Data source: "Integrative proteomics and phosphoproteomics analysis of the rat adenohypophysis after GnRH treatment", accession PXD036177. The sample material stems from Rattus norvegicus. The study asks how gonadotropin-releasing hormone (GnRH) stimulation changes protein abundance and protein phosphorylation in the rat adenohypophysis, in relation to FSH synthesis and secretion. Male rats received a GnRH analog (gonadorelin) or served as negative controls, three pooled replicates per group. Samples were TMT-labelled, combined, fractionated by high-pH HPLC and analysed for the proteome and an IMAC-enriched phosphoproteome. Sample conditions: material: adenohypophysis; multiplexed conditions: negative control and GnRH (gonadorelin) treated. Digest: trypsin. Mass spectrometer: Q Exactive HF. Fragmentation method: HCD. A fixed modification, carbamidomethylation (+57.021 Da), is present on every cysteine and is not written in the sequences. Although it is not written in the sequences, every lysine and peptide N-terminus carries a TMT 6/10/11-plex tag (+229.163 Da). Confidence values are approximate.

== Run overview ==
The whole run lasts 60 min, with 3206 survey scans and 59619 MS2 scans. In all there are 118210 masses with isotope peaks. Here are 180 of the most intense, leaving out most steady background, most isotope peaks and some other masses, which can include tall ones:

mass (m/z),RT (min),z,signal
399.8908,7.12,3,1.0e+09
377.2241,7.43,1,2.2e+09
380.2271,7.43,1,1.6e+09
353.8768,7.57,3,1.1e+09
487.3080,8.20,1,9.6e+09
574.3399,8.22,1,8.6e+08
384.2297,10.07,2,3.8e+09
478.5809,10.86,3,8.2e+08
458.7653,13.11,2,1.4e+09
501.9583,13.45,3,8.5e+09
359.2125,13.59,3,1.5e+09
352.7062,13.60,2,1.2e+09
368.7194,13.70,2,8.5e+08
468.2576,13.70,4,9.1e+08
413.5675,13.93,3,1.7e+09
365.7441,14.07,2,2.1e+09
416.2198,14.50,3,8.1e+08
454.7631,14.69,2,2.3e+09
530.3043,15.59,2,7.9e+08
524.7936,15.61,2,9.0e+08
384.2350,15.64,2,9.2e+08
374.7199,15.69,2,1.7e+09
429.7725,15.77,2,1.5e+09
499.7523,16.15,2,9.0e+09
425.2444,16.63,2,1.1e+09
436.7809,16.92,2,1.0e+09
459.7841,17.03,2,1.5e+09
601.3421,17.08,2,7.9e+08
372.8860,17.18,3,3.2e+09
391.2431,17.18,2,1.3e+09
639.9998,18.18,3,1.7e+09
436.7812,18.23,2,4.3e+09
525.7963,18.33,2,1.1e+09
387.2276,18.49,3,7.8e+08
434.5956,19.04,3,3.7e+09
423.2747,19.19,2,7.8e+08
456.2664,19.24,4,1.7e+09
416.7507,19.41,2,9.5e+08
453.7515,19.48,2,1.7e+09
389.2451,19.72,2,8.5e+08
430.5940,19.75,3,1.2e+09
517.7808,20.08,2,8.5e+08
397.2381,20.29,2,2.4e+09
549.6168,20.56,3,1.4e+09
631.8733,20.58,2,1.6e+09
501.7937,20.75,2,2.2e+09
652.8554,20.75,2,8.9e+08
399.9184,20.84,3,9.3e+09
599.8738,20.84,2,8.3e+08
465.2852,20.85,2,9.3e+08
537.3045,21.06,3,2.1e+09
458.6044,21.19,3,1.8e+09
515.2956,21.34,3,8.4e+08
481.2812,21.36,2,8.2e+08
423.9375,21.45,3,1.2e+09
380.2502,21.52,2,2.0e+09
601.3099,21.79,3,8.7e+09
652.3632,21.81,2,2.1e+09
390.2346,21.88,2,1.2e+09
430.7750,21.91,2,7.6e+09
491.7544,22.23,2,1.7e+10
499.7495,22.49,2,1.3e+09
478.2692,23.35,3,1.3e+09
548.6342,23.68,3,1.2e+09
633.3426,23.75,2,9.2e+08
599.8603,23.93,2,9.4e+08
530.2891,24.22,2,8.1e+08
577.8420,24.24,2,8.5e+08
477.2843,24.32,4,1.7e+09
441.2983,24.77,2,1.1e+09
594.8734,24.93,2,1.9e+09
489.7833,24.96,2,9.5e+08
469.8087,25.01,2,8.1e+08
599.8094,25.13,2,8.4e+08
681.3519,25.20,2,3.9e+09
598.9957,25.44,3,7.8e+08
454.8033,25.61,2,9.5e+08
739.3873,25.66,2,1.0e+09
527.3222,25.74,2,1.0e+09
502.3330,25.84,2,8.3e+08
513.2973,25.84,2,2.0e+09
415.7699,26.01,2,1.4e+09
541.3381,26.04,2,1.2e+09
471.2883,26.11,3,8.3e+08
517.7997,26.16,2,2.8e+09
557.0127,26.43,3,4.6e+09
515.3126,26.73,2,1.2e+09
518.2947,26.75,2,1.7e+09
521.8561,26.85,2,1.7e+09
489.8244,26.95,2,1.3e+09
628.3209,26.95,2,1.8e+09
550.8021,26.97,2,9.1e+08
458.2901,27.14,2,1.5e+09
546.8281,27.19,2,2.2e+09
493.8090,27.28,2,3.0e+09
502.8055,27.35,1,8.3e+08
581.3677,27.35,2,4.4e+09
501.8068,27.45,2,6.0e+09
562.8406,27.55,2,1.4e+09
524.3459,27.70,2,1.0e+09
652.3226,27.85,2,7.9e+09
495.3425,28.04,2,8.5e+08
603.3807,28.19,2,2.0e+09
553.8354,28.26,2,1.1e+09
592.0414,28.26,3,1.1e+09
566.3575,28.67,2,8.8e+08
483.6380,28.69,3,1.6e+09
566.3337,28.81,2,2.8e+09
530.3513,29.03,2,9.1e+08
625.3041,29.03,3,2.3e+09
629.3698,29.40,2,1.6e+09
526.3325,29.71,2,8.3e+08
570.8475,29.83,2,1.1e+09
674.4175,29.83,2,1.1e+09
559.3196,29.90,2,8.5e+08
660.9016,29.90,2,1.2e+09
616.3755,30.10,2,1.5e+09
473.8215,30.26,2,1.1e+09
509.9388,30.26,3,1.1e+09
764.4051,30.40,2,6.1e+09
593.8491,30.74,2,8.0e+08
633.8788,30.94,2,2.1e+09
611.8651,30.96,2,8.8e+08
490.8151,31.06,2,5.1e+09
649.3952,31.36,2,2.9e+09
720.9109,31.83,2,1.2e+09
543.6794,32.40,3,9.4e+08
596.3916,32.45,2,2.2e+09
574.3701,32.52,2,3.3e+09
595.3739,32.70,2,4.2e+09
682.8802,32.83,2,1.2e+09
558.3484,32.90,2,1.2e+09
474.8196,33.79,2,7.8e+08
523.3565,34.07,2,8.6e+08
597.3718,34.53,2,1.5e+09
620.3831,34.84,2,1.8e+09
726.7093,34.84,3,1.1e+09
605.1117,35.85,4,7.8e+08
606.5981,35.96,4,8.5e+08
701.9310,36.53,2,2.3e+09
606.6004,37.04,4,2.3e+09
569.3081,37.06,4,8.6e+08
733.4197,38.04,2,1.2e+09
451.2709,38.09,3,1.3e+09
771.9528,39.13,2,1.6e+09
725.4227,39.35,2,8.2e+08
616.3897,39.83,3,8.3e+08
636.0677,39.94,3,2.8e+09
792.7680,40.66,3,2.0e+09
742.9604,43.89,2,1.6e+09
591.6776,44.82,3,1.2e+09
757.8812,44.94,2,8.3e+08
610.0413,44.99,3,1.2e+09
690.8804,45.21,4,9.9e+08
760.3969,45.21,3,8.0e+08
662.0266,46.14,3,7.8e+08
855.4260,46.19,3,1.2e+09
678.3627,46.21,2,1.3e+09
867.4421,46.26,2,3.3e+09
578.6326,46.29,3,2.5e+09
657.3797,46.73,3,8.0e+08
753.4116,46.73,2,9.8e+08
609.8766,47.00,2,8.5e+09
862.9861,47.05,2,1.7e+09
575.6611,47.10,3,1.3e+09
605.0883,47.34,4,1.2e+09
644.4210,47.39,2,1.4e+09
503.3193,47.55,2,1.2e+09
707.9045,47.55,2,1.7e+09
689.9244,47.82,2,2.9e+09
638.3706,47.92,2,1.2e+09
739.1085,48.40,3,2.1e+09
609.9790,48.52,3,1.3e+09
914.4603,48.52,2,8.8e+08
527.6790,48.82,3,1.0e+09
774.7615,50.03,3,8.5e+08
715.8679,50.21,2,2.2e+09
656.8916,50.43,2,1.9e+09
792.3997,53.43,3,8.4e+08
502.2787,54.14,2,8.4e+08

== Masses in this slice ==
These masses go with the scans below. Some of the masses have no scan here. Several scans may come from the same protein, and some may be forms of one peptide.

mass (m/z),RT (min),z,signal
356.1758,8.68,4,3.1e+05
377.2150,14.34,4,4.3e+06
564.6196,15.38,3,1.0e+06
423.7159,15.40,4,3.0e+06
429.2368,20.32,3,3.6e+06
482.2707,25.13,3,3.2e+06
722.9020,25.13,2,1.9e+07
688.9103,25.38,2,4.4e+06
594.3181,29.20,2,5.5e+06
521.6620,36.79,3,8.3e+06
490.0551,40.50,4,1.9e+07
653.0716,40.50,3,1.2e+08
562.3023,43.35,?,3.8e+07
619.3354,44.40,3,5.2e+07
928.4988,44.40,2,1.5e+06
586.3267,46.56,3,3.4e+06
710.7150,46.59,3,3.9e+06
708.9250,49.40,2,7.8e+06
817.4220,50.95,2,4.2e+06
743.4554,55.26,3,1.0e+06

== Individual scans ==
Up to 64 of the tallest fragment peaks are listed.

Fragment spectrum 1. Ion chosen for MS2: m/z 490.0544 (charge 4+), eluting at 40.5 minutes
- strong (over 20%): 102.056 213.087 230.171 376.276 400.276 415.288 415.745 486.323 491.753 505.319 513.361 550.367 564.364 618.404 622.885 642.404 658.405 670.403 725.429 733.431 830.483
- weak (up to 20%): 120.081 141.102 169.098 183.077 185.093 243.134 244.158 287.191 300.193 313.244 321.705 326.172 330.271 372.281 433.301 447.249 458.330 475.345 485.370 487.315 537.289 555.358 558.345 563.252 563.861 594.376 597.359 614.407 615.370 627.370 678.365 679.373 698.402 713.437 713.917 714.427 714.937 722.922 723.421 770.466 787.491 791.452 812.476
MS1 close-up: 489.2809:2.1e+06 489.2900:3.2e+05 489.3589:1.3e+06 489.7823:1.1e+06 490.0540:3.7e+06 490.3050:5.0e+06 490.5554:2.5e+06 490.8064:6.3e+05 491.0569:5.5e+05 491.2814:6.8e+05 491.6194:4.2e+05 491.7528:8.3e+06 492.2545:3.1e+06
Leading candidate: GLLEAGKPDLEK
ID confidence: 99%
Matched peaks: 102.056 [E immonium], 185.093 [int PD-CO], 213.087 [int PD], 230.171 [tag ion], 243.134 [int LE], 244.158 [y2-H2O++], 287.191 [b1], 326.172 [int PDL], 372.281 [a2], 376.276 [y1], 400.276 [b2], 415.288 [int GK], 415.745 [y5++], 485.370 [a3], 486.323 [int AGK], 505.319 [y2], 513.361 [b3], 555.358 [b7-H2O++], 564.364 [b7++], 594.376 [y6++], 614.407 [a4], 615.370 [int EAGK], 618.404 [y3], 622.885 [y7++], 627.370 [int GKPD], 642.404 [b4], 658.405 [y8++], 670.403 [b9++], 713.437 [b5], 713.917 [y9-H2O++], 722.922 [y9++], 723.421 [y9++ iso1], 733.431 [y4], 770.466 [b6], 812.476 [y5-H2O], 830.483 [y5]

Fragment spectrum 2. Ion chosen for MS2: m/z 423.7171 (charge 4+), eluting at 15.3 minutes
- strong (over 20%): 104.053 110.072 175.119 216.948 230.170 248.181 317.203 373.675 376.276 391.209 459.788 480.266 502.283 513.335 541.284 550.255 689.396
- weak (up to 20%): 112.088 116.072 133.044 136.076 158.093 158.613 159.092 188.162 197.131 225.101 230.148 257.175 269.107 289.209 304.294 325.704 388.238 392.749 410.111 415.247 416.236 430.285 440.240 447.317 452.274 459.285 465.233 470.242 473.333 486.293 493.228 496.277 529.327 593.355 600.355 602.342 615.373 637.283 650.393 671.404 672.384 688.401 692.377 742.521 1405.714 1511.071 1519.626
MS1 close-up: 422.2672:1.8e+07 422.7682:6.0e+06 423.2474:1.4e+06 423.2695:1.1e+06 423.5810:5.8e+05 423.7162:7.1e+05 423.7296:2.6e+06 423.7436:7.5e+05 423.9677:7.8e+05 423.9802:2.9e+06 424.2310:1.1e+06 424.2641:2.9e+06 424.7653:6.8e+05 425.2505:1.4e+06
Leading candidate: SYLCCEHHK
ID confidence: 99%
Matched peaks: 110.072 [H immonium], 133.044 [C(cam) immonium], 136.076 [Y immonium], 230.170 [tag ion], 257.175 [y2++], 289.209 [a1], 317.203 [b1], 325.704 [y3++], 376.276 [y1], 452.274 [a2], 470.242 [y5++], 480.266 [b2], 513.335 [y2], 550.255 [y6++], 593.355 [b3], 650.393 [y3]

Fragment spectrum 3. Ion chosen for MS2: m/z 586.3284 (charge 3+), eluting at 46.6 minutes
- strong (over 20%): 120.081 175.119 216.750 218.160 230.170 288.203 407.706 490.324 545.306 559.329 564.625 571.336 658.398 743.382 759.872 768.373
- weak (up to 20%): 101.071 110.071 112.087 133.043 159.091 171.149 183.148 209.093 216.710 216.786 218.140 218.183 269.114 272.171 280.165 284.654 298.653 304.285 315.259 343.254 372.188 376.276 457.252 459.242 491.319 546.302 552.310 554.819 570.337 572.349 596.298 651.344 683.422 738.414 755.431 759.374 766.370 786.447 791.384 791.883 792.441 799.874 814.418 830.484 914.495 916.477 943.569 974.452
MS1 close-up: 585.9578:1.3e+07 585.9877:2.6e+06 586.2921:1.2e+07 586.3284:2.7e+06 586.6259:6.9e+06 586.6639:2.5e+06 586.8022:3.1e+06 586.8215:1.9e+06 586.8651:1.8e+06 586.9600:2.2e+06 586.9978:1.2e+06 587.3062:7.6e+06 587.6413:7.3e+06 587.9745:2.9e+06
Leading candidate: DNHFAIFIIPQGR
ID confidence: 99%
Matched peaks: 101.071 [Q immonium], 110.071 [H immonium], 112.087 [R-NH3 immonium], 120.081 [F immonium], 175.119 [y1], 230.170 [tag ion], 298.653 [b3++], 372.188 [b4++], 407.706 [b5++], 457.252 [y4], 459.242 [b2], 570.337 [y5], 596.298 [b3], 683.422 [y6], 830.484 [y7], 943.569 [y8]
Another precursor seems to contribute: ELSVQCAGDWLPR, charge 3, m/z 587.31; its peaks: 272.171 [y2], 559.329 [b3], 571.336 [y4], 658.398 [b4], 743.382 [y6], 814.418 [y7], 974.452 [y8]

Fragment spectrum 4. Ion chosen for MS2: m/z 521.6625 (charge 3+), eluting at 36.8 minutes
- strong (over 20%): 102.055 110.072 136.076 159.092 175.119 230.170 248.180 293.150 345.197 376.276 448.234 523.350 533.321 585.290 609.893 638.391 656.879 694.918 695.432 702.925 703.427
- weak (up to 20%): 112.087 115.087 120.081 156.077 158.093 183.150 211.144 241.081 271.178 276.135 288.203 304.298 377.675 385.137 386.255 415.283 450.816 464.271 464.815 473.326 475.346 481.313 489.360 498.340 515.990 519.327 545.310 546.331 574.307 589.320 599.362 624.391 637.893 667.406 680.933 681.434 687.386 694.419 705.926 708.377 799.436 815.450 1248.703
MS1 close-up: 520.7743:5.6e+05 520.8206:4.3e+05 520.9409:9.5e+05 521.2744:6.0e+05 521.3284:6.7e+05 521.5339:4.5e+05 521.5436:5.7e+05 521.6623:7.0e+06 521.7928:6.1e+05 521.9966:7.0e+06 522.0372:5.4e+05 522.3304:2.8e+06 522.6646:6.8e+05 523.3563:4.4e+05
Leading candidate: DSLYKPILR
ID confidence: 99%
Matched peaks: 112.087 [R-NH3 immonium], 136.076 [Y immonium], 158.093 [y1-NH3], 175.119 [y1], 230.170 [tag ion], 271.178 [y2-NH3], 288.203 [y2], 345.197 [b1], 481.313 [y4-NH3], 498.340 [y4], 515.990 [precursor-NH3+++], 533.321 [b5++], 545.310 [b3], 609.893 [y8++], 638.391 [b7++], 708.377 [b4]

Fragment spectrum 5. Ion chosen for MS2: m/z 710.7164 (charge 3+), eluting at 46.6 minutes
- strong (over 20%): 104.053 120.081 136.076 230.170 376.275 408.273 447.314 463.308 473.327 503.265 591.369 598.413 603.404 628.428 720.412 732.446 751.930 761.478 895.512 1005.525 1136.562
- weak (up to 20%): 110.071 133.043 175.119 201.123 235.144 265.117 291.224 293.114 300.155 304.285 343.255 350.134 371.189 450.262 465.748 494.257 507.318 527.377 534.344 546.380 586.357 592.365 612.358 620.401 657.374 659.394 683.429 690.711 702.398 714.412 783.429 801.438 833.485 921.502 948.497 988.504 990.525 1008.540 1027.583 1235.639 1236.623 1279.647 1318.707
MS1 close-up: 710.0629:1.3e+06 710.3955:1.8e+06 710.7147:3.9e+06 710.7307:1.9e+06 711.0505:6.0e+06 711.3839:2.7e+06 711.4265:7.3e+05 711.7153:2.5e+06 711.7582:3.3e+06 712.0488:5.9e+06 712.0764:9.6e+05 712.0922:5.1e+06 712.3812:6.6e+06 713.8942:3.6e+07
Leading candidate: ELGQGSFGMVYEGVAK
ID confidence: 98%
Matched peaks: 104.053 [M immonium], 120.081 [F immonium], 136.076 [Y immonium], 230.170 [tag ion], 265.117 [int YE-CO], 293.114 [int YE], 350.134 [int YEG], 376.275 [y1], 447.314 [y2], 546.380 [y3], 603.404 [y4], 657.374 [b4], 714.412 [b5], 732.446 [y5], 783.429 [b6-H2O], 801.438 [b6], 895.512 [y6], 948.497 [b7], 988.504 [b8-NH3], 1005.525 [b8], 1136.562 [b9], 1235.639 [b10]

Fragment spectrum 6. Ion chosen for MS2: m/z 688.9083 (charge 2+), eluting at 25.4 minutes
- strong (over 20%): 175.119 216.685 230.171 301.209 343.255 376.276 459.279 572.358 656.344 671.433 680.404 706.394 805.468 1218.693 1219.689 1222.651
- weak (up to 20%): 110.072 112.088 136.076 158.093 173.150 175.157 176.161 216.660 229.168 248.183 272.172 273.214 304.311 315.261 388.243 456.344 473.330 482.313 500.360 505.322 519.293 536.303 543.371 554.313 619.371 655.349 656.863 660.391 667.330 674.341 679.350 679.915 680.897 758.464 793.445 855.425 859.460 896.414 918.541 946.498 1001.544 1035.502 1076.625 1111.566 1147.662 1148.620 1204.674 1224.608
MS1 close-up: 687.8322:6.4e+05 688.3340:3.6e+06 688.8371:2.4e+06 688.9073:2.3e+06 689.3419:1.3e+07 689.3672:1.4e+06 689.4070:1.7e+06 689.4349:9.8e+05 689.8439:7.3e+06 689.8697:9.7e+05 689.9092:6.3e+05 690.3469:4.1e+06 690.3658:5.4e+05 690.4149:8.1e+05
Leading candidate: ASALVSNEK
ID confidence: 90%
Matched peaks: 230.171 [tag ion], 273.214 [a1], 301.209 [b1], 376.276 [y1], 388.243 [b2], 459.279 [b3], 505.322 [y2], 572.358 [b4], 619.371 [y3], 671.433 [b5], 679.915 [precursor-H2O++], 680.404 [precursor-NH3++], 706.394 [y4], 758.464 [b6], 805.468 [y5], 918.541 [y6], 1001.544 [b8], 1076.625 [y8]

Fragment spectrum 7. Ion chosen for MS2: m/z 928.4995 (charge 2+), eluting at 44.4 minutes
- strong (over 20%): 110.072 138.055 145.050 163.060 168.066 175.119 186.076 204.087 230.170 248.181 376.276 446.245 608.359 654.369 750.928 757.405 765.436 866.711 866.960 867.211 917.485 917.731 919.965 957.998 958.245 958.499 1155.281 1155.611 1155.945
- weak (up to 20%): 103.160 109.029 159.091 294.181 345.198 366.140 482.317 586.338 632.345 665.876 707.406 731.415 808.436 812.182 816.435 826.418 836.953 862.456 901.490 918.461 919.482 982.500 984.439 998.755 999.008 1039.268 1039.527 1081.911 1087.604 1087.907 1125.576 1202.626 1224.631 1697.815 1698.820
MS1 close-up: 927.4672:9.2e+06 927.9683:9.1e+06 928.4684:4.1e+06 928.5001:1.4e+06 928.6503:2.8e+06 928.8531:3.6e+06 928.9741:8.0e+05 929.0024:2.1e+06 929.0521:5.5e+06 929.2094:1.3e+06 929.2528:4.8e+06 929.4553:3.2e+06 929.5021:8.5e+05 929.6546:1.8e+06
Leading candidate: TDSVVWLGDLQTHR
ID confidence: 90%
Matched peaks: 110.072 [H immonium], 159.091 [W immonium], 175.119 [y1], 230.170 [tag ion], 446.245 [b2], 632.345 [b4], 654.369 [y5], 731.415 [b5], 826.418 [y7], 917.485 [b6], 1087.604 [b8], 1125.576 [y9], 1202.626 [b9]

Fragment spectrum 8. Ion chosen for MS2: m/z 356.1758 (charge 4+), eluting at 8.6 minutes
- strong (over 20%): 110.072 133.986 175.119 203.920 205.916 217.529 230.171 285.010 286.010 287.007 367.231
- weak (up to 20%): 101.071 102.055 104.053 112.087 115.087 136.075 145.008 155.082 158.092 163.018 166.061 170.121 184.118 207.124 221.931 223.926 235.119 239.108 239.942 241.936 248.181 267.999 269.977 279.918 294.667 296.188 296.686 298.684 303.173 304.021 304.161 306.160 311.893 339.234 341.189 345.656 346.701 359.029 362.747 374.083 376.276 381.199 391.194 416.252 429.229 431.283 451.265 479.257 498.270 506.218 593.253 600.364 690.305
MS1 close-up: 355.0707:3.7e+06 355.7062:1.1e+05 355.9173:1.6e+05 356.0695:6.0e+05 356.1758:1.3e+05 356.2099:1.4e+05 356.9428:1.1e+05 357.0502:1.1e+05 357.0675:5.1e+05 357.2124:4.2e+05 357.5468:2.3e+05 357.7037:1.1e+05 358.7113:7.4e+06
Leading candidate: EQLEEMEER
ID confidence: 90%
Matched peaks: 101.071 [Q immonium], 102.055 [E immonium], 104.053 [M immonium], 112.087 [R-NH3 immonium], 158.092 [y1-NH3], 175.119 [y1], 230.171 [tag ion], 304.161 [y2], 600.364 [b3]

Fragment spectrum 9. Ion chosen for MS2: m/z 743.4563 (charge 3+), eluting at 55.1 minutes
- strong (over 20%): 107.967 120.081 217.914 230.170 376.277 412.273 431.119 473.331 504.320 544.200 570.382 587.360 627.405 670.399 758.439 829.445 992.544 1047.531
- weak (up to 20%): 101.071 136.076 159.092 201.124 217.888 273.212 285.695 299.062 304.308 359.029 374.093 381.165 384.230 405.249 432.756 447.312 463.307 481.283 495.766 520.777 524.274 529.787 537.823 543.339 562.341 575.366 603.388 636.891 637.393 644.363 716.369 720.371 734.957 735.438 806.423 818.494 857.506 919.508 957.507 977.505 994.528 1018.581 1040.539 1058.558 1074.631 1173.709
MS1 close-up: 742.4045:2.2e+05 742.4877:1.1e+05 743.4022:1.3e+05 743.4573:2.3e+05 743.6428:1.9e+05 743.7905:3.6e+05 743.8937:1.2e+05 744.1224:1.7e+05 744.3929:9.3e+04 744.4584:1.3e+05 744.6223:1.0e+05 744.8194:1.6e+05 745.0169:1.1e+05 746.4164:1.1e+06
Leading candidate: TPLEPPPIVVVVMGPPK
ID confidence: 99%
Matched peaks: 230.170 [tag ion], 285.695 [y3++], 376.277 [y1], 405.249 [int PPPI], 473.331 [y2], 504.320 [int PPPIV], 570.382 [y3], 603.388 [int PPPIVV], 627.405 [y4], 670.399 [b4], 758.439 [y5], 857.506 [y6], 1173.709 [b9]

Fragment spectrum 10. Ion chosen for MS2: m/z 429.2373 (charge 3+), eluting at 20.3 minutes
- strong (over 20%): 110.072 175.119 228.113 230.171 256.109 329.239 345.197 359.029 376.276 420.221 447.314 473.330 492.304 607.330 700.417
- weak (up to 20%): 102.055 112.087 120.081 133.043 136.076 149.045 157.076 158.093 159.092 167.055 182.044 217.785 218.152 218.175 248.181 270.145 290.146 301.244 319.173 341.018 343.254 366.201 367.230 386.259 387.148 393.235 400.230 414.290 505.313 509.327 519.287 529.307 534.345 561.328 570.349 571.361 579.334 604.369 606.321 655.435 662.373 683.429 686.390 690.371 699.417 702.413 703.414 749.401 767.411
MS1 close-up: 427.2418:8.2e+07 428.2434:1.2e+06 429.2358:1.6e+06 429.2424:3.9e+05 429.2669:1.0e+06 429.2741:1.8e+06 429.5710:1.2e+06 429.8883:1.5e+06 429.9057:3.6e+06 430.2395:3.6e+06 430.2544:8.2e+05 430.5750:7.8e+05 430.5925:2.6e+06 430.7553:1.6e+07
Leading candidate: VYSTSVTGSR
ID confidence: 99%
Matched peaks: 112.087 [R-NH3 immonium], 136.076 [Y immonium], 158.093 [y1-NH3], 175.119 [y1], 230.171 [tag ion], 301.244 [a1], 319.173 [y3], 329.239 [b1], 420.221 [y4], 492.304 [b2], 519.287 [y5], 561.328 [b3-H2O], 579.334 [b3], 606.321 [y6], 662.373 [b4-H2O], 749.401 [b5-H2O], 767.411 [b5]

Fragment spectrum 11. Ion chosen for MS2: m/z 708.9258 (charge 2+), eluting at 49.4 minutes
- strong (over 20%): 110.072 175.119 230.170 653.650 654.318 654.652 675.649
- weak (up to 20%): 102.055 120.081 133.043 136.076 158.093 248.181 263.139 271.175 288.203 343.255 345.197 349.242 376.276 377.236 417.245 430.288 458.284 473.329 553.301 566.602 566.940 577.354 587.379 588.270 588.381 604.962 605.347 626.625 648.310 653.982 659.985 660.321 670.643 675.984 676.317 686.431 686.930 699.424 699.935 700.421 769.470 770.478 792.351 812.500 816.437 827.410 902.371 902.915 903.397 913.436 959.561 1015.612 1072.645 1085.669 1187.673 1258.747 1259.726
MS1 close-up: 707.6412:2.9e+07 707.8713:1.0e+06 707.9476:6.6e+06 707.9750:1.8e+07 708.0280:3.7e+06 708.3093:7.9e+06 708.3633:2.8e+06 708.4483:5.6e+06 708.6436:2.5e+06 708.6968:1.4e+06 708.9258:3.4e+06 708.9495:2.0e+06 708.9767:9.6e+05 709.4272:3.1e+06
Leading candidate: DLFPNLTVIR
ID confidence: 99%
Matched peaks: 120.081 [F immonium], 158.093 [y1-NH3], 175.119 [y1], 230.170 [tag ion], 271.175 [y2-NH3], 288.203 [y2], 345.197 [b1], 430.288 [a2], 458.284 [b2], 577.354 [a3], 605.347 [b3], 700.421 [precursor-NH3++], 812.500 [y7], 816.437 [b5], 959.561 [y8], 1072.645 [y9]

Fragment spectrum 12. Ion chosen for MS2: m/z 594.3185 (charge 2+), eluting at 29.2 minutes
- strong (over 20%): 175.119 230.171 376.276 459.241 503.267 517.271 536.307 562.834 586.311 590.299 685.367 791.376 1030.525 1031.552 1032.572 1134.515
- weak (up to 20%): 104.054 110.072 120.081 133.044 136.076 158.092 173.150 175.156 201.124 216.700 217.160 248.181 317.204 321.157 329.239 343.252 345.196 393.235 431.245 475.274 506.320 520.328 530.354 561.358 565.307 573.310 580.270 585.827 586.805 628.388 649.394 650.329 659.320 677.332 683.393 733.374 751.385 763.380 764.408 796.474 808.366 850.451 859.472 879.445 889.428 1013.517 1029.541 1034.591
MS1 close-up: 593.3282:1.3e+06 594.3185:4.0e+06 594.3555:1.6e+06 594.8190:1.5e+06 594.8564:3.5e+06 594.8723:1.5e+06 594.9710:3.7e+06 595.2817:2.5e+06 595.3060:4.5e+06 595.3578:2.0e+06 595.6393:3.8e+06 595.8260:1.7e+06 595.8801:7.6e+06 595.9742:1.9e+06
Leading candidate: SADFTVYR
ID confidence: 85%
Alternative assignments: none of these - 15%
Matched peaks: 120.081 [F immonium], 136.076 [Y immonium], 158.092 [y1-NH3], 175.119 [y1], 230.171 [tag ion], 317.204 [b1], 321.157 [y2-NH3], 475.274 [a3], 503.267 [b3], 650.329 [b4], 685.367 [y5], 733.374 [b5-H2O], 751.385 [b5], 850.451 [b6], 1013.517 [b7]

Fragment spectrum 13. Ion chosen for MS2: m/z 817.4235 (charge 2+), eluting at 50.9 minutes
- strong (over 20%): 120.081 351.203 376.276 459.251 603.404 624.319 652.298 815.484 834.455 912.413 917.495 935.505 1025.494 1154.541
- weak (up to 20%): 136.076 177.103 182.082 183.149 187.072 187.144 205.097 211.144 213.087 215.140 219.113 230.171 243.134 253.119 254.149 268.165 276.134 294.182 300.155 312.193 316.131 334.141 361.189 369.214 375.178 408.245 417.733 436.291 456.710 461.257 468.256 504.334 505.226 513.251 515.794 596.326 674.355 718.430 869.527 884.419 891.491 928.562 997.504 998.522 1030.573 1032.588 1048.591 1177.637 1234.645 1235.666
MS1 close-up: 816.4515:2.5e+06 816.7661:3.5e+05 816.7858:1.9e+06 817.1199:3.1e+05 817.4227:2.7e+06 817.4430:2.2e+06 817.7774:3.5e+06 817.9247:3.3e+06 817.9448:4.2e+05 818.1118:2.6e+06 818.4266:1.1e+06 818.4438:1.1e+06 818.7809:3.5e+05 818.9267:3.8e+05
Leading candidate: SSGYPLTIEGFAY
ID confidence: 99%
Matched peaks: 120.081 [F immonium], 136.076 [Y immonium], 182.082 [y1], 230.171 [tag ion], 253.119 [y2], 276.134 [int GFA], 294.182 [int PLT-H2O], 300.155 [int IEG], 312.193 [int PLT], 316.131 [int EGF-H2O], 334.141 [int EGF], 461.257 [b3], 596.326 [a4], 624.319 [b4], 834.455 [b6], 917.495 [b7-H2O], 935.505 [b7], 1030.573 [b8-H2O], 1048.591 [b8], 1177.637 [b9], 1234.645 [b10]

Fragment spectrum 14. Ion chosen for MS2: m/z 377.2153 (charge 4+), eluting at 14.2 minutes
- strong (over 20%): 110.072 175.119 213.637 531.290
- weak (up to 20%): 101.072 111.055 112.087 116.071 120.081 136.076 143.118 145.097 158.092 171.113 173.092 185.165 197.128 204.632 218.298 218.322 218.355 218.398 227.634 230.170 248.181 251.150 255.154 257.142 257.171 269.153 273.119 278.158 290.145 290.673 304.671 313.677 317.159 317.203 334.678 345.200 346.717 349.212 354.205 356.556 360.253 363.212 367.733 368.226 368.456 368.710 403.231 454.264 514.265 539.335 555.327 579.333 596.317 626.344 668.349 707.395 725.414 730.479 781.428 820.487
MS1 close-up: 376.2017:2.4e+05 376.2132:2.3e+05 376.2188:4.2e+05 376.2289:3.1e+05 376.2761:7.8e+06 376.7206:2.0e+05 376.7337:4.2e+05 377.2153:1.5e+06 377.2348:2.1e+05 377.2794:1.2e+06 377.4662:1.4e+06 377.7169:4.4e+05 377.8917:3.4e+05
Leading candidate: SHTAVIHQLDR
ID confidence: 99%
Matched peaks: 101.072 [Q immonium], 110.072 [H immonium], 112.087 [R-NH3 immonium], 143.118 [int AV-CO], 145.097 [int TA-CO], 158.092 [y1-NH3], 171.113 [int AV], 173.092 [int TA], 175.119 [y1], 227.634 [b2++], 230.170 [tag ion], 251.150 [int IH], 257.142 [y4-H2O++], 269.153 [b3-H2O++], 273.119 [y2-NH3], 278.158 [b3++], 290.145 [y2], 304.671 [b4-H2O++], 313.677 [b4++], 317.203 [b1], 334.678 [y5++], 354.205 [b5-H2O++], 363.212 [b5++], 403.231 [y3], 454.264 [b2], 514.265 [y4-NH3], 531.290 [y4], 626.344 [b4], 668.349 [y5], 725.414 [b5], 781.428 [y6], 820.487 [b6-H2O]

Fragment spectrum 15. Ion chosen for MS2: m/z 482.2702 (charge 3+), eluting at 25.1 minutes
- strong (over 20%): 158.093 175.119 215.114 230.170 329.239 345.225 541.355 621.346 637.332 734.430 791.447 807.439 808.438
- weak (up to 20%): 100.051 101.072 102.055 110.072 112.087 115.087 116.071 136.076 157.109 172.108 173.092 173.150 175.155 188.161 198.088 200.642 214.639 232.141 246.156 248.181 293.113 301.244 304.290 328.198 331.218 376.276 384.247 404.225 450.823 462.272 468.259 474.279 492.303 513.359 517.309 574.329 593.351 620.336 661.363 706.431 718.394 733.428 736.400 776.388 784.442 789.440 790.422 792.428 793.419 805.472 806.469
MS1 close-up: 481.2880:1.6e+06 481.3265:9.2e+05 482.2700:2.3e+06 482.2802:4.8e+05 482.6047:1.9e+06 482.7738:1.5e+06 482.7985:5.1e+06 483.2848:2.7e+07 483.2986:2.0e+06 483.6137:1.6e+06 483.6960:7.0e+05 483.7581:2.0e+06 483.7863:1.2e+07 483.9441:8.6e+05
Leading candidate: TPLQDSGITQR
ID confidence: 99%
Matched peaks: 101.072 [Q immonium], 112.087 [R-NH3 immonium], 157.109 [y1-H2O], 158.093 [y1-NH3], 175.119 [y1], 230.170 [tag ion], 331.218 [b1], 404.225 [y3], 513.359 [a3], 517.309 [y4], 541.355 [b3], 574.329 [y5], 661.363 [y6], 776.388 [y7], 784.442 [b5]

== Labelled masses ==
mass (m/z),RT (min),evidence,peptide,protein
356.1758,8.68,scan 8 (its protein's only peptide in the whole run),EQLEEMEER,Sync (rests on one peptide)
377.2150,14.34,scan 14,SHTAVIHQLDR,Letmd1
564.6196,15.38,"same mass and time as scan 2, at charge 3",SYLCCEHHK,Mettl13
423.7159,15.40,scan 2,SYLCCEHHK,Mettl13
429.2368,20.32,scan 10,VYSTSVTGSR,Sh3bgrl3
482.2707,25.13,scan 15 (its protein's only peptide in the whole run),TPLQDSGITQR,Osgep (rests on one peptide)
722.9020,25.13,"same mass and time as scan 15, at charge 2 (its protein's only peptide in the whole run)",TPLQDSGITQR,Osgep (rests on one peptide)
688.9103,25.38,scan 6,ASALVSNEK,Letmd1
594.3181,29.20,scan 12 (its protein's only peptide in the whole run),SADFTVYR,Aatf (rests on one peptide)
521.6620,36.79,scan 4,DSLYKPILR,Bms1
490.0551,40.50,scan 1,GLLEAGKPDLEK,Cd1d
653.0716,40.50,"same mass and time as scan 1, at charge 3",GLLEAGKPDLEK,Cd1d
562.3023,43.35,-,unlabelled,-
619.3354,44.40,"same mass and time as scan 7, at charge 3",TDSVVWLGDLQTHR,Cd1d
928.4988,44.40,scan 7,TDSVVWLGDLQTHR,Cd1d
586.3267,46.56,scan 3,DNHFAIFIIPQGR,Mettl13
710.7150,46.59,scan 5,ELGQGSFGMVYEGVAK,Igf1r
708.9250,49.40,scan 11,DLFPNLTVIR,Igf1r (or a close relative)
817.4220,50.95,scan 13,SSGYPLTIEGFAY,Hnrnpul1
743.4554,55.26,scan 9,TPLEPPPIVVVVMGPPK,Bms1

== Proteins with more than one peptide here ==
- Scans 1 and 7: 2 peptides of Antigen-presenting glycoprotein CD1d (Cd1d, Q63493). These scans cover residues 43-56 and 191-202 of its 336 residues.
- Scans 2 and 3: 2 peptides of eEF1A lysine and N-terminal methyltransferase (Mettl13, A0A8I5ZV13). These scans cover residues 298-310 and 474-482 of its 705 residues.
- Scans 4 and 9: 2 peptides of BMS1 ribosome biogenesis factor (Bms1, A0A096MJ94). These scans cover residues 76-92 and 1150-1158 of its 1282 residues.
- Scans 5 and 11: 2 peptides of Insulin-like growth factor 1 receptor (Igf1r, P24062). These scans cover residues 98-107 and 1005-1020 of its 1370 residues. 1 of the peptides could also come from a close relative.
- Scans 6 and 14: 2 peptides of LETM1 domain containing 1 (Letmd1, B0K026). These scans cover residues 201-209 and 278-288 of its 371 residues.